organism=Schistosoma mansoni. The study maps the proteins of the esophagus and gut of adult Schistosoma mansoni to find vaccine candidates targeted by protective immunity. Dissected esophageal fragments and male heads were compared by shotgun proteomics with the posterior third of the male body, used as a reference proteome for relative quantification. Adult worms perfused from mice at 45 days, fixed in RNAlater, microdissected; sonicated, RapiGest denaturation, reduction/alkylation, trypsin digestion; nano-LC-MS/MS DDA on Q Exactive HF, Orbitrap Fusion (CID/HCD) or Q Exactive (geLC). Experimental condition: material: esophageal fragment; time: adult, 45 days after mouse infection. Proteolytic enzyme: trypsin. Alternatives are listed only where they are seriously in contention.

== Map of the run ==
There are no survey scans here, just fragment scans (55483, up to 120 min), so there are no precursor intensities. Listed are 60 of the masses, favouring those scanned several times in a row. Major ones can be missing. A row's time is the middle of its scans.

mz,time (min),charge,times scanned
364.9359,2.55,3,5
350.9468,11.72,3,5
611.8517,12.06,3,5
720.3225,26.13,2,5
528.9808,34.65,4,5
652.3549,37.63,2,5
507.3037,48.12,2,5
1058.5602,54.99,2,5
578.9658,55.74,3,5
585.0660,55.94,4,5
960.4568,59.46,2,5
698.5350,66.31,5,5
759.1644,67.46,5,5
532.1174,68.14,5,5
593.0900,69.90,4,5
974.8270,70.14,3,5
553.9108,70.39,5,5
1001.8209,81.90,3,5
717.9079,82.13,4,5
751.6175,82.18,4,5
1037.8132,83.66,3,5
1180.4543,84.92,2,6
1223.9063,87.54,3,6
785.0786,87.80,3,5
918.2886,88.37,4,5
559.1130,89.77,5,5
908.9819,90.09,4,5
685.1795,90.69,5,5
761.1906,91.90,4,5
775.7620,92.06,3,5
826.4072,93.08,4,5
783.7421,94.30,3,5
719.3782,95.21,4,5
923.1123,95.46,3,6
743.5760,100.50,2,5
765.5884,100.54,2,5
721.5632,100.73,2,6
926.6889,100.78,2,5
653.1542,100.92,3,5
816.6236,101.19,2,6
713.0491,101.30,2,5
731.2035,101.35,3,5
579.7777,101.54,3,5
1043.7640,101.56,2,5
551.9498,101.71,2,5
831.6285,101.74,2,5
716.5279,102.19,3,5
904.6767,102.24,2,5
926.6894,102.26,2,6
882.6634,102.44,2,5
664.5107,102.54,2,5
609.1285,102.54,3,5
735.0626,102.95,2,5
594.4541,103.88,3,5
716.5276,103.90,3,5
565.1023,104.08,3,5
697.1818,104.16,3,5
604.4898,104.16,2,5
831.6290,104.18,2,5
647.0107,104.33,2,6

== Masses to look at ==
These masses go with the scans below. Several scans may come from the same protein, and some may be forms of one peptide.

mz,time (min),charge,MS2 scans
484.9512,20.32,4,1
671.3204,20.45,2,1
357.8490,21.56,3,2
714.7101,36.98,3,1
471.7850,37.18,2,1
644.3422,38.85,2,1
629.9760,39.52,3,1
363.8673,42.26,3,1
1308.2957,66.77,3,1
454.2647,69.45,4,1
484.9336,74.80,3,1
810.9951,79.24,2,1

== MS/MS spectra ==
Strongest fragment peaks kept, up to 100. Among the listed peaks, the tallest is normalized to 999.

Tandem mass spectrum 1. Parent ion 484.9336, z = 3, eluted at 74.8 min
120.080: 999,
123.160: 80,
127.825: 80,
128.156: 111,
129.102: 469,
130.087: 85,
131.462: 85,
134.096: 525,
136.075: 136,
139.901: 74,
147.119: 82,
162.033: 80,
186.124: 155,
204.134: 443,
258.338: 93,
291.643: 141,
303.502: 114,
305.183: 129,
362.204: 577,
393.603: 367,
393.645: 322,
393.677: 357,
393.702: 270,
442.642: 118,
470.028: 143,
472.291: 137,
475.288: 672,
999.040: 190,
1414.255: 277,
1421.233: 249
Possible identities: {"KLISWFSQTNTK": "60%"}
Source protein: Stealth_CR2 domain-containing protein (A0A5K4F3K3), if the peptide is right
Fragment annotation:
- y3, 362.204
- y1-H2O, 129.102
- y1-NH3, 130.087
- immonium F, 120.080

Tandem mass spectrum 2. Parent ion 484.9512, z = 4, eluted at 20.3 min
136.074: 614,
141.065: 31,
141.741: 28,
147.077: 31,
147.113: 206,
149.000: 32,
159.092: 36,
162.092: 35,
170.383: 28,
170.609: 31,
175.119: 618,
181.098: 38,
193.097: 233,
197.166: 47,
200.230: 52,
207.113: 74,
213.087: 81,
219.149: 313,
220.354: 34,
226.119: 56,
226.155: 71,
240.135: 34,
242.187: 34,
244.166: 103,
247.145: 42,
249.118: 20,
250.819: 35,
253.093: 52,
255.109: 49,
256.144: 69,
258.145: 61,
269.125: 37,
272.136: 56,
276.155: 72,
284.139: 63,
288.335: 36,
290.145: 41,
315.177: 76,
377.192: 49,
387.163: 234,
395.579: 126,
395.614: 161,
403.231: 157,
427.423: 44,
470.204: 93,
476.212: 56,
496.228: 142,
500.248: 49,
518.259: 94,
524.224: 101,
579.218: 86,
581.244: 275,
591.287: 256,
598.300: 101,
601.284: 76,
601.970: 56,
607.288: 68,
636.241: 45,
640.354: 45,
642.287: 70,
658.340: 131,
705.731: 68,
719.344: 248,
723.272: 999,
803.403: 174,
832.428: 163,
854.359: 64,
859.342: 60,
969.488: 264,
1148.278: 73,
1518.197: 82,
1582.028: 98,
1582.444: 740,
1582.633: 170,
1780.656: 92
Possible identities: {"DRDHGYDC[+57.0215]DERDVER": "99%"}
Source protein: U4/U6.U5 small nuclear ribonucleoprotein 27 kDa protein (G4LVA5)
Fragment annotation:
- y1, 175.119
- y3, 403.231
- y4, 518.259
- y6, 803.403
- b2, 272.136
- b3, 387.163
- b4, 524.224
- b5, 581.244
- b7, 859.342
- y4-H2O, 500.248
- b2-NH3, 255.109
- a4, 496.228
- immonium Y, 136.074

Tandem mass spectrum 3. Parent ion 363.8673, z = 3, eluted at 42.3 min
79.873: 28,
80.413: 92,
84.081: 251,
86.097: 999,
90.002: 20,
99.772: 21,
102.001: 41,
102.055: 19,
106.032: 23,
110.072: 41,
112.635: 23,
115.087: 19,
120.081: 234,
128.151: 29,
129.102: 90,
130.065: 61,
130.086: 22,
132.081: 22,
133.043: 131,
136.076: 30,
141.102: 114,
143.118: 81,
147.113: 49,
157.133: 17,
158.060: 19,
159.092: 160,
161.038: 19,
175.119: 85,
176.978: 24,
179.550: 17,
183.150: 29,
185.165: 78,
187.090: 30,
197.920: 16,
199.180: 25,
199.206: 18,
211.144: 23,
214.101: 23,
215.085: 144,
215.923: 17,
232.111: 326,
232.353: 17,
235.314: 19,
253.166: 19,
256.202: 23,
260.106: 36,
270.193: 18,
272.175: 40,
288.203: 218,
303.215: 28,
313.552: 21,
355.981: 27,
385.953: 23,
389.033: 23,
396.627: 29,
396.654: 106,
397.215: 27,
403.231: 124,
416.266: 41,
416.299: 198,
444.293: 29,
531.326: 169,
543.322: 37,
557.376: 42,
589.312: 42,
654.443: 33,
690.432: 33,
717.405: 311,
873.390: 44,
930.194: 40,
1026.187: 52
Possible identities: {"C[+57.0215]VIWDLRK": "99%"}
Source protein: Sec31-related protein (A0A3Q0KVF0)
Fragment annotation:
- y1, 147.113
- y2, 303.215
- y3, 416.299
- y4, 531.326
- y5, 717.405
- b2, 260.106
- y1-H2O, 129.102
- y1-NH3, 130.086
- a1, 133.043
- a2, 232.111
- LR internal, 270.193
- immonium K-NH3, 84.081
- immonium L/I, 86.097
- immonium W, 159.092

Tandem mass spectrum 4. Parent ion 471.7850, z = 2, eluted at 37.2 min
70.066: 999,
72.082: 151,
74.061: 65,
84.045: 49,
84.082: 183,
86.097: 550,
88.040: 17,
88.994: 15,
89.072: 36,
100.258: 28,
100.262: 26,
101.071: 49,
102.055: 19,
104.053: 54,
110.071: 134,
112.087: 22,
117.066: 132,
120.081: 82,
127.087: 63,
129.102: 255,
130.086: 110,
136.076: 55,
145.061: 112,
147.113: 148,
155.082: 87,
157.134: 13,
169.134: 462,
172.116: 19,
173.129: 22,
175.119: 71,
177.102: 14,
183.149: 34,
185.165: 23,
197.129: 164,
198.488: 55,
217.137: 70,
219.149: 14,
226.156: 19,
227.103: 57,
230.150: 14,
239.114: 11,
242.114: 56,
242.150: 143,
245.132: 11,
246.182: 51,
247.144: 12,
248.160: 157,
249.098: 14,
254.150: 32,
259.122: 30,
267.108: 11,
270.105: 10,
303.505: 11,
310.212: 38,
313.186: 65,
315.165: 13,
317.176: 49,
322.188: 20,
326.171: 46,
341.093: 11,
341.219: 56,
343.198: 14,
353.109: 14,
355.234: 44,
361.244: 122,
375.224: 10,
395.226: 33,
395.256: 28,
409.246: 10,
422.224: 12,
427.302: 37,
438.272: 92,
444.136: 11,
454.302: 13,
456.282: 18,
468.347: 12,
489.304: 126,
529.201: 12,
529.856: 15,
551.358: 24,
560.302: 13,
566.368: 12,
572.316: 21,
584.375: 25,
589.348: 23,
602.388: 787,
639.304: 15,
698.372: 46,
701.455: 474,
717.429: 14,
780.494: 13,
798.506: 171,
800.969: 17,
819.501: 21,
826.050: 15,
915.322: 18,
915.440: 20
Possible identities: {"SGPVLQLTK": "99%"}
Source protein: Sec31-related protein (A0A3Q0KVF0)
Fragment annotation:
- y1, 147.113
- y2, 248.160
- y3, 361.244
- y4, 489.304
- y5, 602.388
- y6, 701.455
- y7, 798.506
- b2, 145.061
- b3, 242.114
- y1-H2O, 129.102
- y1-NH3, 130.086
- y2-H2O, 230.150
- y5-H2O, 584.375
- y7-H2O, 780.494
- a2, 117.066
- GP-CO internal, 127.087
- GP internal, 155.082
- PV-CO internal, 169.134
- PV internal, 197.129
- LQ internal, 242.150
- GPV internal, 254.150
- PVL internal, 310.212
- VLQ internal, 341.219
- QLT internal, 343.198
- LQL internal, 355.234
- PVLQ internal, 438.272
- VLQL internal, 454.302
- LQLT internal, 456.282
- PVLQL internal, 551.358
- immonium P, 70.066
- immonium V, 72.082
- immonium T, 74.061
- immonium Q-NH3, 84.045
- immonium K-NH3, 84.082
- immonium L/I, 86.097
- immonium Q, 101.071

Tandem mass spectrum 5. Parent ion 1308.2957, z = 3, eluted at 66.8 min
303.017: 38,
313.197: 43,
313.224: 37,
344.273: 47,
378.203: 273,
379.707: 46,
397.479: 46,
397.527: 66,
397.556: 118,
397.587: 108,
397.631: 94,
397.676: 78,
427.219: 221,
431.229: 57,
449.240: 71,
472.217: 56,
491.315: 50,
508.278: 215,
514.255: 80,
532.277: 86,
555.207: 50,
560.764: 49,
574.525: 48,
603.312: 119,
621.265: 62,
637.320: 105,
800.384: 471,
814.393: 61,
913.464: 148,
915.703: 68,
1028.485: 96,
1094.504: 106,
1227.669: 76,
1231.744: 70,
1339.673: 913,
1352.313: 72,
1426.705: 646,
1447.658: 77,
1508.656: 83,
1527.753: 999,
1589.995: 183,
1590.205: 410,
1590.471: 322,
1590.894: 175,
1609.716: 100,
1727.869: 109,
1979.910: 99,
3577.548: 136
Possible identities: {"TYLATATAEDDREATGSNINTSITSPTLDIYEFDVK": "90%"}
Source protein: Sec31-related protein (A0A3Q0KVF0)
Fragment annotation:
- y4, 508.278
- y5, 637.320
- y6, 800.384
- y7, 913.464
- y8, 1028.485
- y11, 1339.673
- y12, 1426.705
- y13, 1527.753
- y15, 1727.869
- b3, 378.203
- b4, 449.240
- b14, 1508.656
- b15, 1609.716
- b4-H2O, 431.229
- b5-H2O, 532.277
- b6-H2O, 603.312
- PTLD internal, 427.219
- DREA internal, 472.217
- YEFD internal, 555.207

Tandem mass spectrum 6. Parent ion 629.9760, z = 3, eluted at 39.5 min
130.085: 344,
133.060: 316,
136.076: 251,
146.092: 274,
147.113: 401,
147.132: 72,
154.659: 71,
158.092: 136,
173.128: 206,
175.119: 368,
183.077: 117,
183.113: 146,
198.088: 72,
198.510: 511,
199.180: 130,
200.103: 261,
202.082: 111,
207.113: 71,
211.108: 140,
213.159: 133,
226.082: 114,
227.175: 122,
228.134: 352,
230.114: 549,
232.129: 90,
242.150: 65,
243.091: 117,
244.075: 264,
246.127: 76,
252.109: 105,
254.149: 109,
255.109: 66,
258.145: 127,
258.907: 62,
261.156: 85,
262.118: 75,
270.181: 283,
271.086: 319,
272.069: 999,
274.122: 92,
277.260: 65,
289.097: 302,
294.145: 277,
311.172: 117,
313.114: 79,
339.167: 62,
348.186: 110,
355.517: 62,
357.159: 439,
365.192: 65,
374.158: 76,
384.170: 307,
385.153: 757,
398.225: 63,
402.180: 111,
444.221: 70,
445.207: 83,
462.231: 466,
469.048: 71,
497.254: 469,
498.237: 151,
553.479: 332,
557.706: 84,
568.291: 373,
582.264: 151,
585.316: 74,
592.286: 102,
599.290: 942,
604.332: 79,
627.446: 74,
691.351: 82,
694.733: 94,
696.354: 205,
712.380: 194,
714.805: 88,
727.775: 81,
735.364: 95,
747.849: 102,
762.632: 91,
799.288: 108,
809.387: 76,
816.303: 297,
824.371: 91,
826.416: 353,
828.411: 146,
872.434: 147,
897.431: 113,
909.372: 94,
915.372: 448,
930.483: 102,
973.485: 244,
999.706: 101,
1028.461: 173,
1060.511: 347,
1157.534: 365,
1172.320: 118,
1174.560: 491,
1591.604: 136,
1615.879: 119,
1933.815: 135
Possible identities: {"QC[+57.0215]ILAQNSFNLHNSNK": "99%"}
Source protein: Sec31-related protein (A0A3Q0KVF0)
Fragment annotation:
- y1, 147.113
- y2, 261.156
- y3, 348.186
- y4, 462.231
- y5, 599.290
- y6, 712.380
- y7, 826.416
- y8, 973.485
- y9, 1060.511
- y10, 1174.560
- b2, 289.097
- b3, 402.180
- y1-NH3, 130.085
- y4-H2O, 444.221
- y4-NH3, 445.207
- y5-NH3, 582.264
- y7-NH3, 809.387
- y10-NH3, 1157.534
- y13-NH3²⁺, 735.364
- b2-H2O, 271.086
- b2-NH3, 272.069
- b3-H2O, 384.170
- b3-NH3, 385.153
- b4-H2O, 497.254
- b4-NH3, 498.237
- b5-H2O, 568.291
- b6-H2O, 696.354
- b8-H2O, 897.431
- IL-CO internal, 199.180
- AQ internal, 200.103
- NS internal, 202.082
- IL internal, 227.175
- NL internal, 228.134
- C[+57.0215]I-CO internal, 246.127
- HN internal, 252.109
- FN internal, 262.118
- C[+57.0215]I internal, 274.122
- NLH internal, 365.192

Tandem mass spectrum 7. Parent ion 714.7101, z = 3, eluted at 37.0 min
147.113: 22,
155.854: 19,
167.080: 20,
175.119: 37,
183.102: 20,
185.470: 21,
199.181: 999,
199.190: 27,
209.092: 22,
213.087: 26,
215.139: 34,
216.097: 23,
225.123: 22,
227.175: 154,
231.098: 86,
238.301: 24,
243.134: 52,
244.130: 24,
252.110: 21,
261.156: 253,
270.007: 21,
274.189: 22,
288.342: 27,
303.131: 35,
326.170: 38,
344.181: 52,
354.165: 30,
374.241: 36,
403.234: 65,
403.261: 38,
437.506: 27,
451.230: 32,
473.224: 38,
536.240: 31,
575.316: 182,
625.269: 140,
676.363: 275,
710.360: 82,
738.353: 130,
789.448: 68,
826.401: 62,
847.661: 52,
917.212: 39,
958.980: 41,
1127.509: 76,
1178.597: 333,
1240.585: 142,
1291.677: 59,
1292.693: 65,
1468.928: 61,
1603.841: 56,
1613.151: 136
Possible identities: {"LISASQNHLSSSQITSNINK": "90%"}
Source protein: Sec31-related protein (A0A3Q0KVF0)
Fragment annotation:
- y1, 147.113
- y2, 261.156
- y3, 374.241
- y5, 575.316
- y6, 676.363
- y7, 789.448
- y11, 1178.597
- y12, 1291.677
- b2, 227.175
- y2-NH3, 244.130
- a2, 199.181
- IT internal, 215.139
- SQ internal, 216.097
- NH internal, 252.110
- SSQ internal, 303.131

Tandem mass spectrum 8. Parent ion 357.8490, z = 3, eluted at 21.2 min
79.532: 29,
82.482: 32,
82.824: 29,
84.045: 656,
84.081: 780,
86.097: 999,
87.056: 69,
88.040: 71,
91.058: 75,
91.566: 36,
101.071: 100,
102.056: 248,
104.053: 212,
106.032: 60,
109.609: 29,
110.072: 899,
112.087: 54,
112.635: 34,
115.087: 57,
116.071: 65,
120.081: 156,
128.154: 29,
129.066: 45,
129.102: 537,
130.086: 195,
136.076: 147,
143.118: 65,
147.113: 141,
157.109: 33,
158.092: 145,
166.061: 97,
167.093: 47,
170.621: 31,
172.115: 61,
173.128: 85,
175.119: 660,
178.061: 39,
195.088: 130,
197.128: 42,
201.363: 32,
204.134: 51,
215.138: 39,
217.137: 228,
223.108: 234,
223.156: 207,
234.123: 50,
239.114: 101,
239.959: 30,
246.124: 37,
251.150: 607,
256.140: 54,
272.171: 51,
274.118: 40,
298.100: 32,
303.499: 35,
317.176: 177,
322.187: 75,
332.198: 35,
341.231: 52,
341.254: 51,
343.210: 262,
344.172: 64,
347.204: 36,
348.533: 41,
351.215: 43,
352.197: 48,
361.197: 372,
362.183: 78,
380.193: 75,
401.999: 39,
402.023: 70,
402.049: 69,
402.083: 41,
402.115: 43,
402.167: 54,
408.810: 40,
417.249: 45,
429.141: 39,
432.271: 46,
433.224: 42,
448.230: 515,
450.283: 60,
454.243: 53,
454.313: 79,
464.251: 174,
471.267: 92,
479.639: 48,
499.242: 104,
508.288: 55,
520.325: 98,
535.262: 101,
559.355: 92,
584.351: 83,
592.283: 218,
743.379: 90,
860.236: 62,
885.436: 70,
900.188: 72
Possible identities: {"IHTQGSSWR": "99%"}
Source protein: lysophospholipase (A0A3Q0KSZ8)
Fragment annotation:
- y1, 175.119
- y2, 361.197
- y3, 448.230
- y4, 535.262
- y5, 592.283
- b2, 251.150
- b3, 352.197
- y1-H2O, 157.109
- y1-NH3, 158.092
- y2-NH3, 344.172
- a2, 223.156
- immonium Q-NH3, 84.045
- immonium L/I, 86.097
- immonium Q, 101.071
- immonium H, 110.072
- immonium R-NH3, 112.087

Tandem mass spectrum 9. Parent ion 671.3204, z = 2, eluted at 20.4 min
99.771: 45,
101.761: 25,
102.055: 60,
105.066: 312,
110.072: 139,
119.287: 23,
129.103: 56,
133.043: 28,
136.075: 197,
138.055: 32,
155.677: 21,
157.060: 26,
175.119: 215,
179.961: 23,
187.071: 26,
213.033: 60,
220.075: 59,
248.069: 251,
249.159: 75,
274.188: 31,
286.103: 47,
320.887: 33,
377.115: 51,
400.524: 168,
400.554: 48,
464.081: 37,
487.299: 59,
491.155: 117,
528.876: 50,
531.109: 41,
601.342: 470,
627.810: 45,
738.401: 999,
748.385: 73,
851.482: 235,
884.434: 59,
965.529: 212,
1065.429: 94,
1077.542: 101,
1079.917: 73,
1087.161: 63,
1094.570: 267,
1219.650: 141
Possible identities: {"SC[+57.0215]ENIHNNVVR": "99%"}
Source protein: Sec31-related protein (A0A3Q0KVF0)
Fragment annotation:
- y1, 175.119
- y2, 274.188
- y4, 487.299
- y5, 601.342
- y6, 738.401
- y7, 851.482
- y8, 965.529
- y9, 1094.570
- y10²⁺, 627.810
- b2, 248.069
- b3, 377.115
- b4, 491.155
- y9-NH3, 1077.542
- a2, 220.075
- immonium E, 102.055
- immonium H, 110.072
- immonium C(cam), 133.043

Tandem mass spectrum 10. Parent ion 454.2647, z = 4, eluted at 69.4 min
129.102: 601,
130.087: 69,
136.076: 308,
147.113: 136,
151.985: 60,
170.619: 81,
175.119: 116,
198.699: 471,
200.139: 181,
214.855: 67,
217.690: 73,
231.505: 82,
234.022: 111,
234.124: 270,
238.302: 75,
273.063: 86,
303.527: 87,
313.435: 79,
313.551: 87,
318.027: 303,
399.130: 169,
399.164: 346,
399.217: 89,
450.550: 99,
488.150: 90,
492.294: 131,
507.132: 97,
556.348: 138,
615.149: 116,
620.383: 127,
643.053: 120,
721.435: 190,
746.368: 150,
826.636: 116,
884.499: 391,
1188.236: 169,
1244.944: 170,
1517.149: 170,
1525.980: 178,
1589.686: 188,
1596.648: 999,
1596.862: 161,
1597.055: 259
Possible identities: {"SKLNLINFYTKVFAR": "90%"}
Source protein: lysophospholipase (A0A3Q0KSZ8)
Fragment annotation:
- y1, 175.119
- y4, 492.294
- y5, 620.383
- y6, 721.435
- y7, 884.499
- b5, 556.348
- immonium Y, 136.076

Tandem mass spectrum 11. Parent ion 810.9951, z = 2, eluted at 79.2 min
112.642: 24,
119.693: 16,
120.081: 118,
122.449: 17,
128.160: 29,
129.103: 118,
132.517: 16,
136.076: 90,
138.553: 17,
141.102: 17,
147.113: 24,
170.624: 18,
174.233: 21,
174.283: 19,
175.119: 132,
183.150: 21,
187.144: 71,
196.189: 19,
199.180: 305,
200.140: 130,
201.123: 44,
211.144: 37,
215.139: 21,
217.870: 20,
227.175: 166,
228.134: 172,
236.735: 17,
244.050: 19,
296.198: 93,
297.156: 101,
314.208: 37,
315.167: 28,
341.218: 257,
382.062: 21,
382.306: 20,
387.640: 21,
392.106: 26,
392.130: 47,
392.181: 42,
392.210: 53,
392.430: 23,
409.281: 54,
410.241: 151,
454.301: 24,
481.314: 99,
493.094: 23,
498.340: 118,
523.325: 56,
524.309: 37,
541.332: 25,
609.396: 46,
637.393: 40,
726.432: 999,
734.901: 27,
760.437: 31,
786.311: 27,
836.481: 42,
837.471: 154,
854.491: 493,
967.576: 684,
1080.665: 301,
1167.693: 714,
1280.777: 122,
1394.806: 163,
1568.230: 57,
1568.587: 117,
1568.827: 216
Possible identities: {"LINLSLLQPMPLLR": "99%"}
Source protein: Sec31-related protein (A0A3Q0KVF0)
Fragment annotation:
- y1, 175.119
- y4, 498.340
- y6, 726.432
- y7, 854.491
- y8, 967.576
- y9, 1080.665
- y10, 1167.693
- y11, 1280.777
- y12, 1394.806
- b2, 227.175
- b3, 341.218
- b4, 454.301
- b5, 541.332
- y4-NH3, 481.314
- y7-NH3, 837.471
- b5-H2O, 523.325
- b5-NH3, 524.309
- b6-NH3, 637.393
- a2, 199.180
- PL-CO internal, 183.150
- IN-CO internal, 200.140
- LS internal, 201.123
- PL internal, 211.144
- IN internal, 228.134
- LSL-H2O internal, 296.198
- NLS-H2O internal, 297.156
- LSL internal, 314.208
- NLS internal, 315.167

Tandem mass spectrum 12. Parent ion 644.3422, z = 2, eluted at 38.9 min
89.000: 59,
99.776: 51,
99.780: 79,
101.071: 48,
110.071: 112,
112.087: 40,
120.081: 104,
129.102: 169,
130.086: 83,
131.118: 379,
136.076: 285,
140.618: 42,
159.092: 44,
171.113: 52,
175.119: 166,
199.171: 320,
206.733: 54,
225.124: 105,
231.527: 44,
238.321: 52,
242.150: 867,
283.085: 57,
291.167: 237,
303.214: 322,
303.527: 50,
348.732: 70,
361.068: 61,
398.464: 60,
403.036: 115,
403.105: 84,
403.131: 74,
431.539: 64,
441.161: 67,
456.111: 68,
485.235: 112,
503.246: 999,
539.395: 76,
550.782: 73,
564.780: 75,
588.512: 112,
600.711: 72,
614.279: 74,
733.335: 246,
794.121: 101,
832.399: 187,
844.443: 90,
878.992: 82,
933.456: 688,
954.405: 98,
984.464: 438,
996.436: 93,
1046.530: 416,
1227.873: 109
Possible identities: {"IQITVTEPDGSK": "99%"}
Source protein: lysophospholipase (A0A3Q0KSZ8)
Fragment annotation:
- y3, 291.167
- y5, 503.246
- y7, 733.335
- y8, 832.399
- y9, 933.456
- y10, 1046.530
- b2, 242.150
- y1-H2O, 129.102
- y1-NH3, 130.086
- y5-H2O, 485.235
- y6-H2O, 614.279
- b2-NH3, 225.124
- immonium Q, 101.071

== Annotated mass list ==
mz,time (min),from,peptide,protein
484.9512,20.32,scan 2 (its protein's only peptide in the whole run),DRDHGYDC[+57.0215]DERDVER,U4/U6.U5 small nuclear ribonucleoprotein 27 kDa protein (G4LVA5) (rests on one peptide)
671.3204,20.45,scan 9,SC[+57.0215]ENIHNNVVR,Sec31-related protein (A0A3Q0KVF0)
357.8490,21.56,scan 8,IHTQGSSWR,lysophospholipase (A0A3Q0KSZ8)
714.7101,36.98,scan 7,LISASQNHLSSSQITSNINK,Sec31-related protein (A0A3Q0KVF0)
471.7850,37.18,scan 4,SGPVLQLTK,Sec31-related protein (A0A3Q0KVF0)
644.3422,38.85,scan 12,IQITVTEPDGSK,lysophospholipase (A0A3Q0KSZ8)
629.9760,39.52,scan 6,QC[+57.0215]ILAQNSFNLHNSNK,Sec31-related protein (A0A3Q0KVF0)
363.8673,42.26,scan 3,C[+57.0215]VIWDLRK,Sec31-related protein (A0A3Q0KVF0)
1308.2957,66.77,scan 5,TYLATATAEDDREATGSNINTSITSPTLDIYEFDVK,Sec31-related protein (A0A3Q0KVF0)
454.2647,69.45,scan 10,SKLNLINFYTKVFAR,lysophospholipase (A0A3Q0KSZ8)
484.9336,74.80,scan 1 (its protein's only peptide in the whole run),KLISWFSQTNTK (uncertain),"Stealth_CR2 domain-containing protein (A0A5K4F3K3), if the peptide is right (rests on one peptide)"
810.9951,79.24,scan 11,LINLSLLQPMPLLR,Sec31-related protein (A0A3Q0KVF0)

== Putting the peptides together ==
- Scans 3, 4, 5, 6, 7, 9 and 11: 7 peptides of Sec31-related protein (A0A3Q0KVF0). These scans cover residues 22-57, 111-130, 175-185, 251-267, 496-511 and 595-608 of its 1806 residues.
- Scans 8, 10 and 12: 3 peptides of lysophospholipase (A0A3Q0KSZ8). These scans cover residues 231-242, 984-998 and 1140-1148 of its 1715 residues.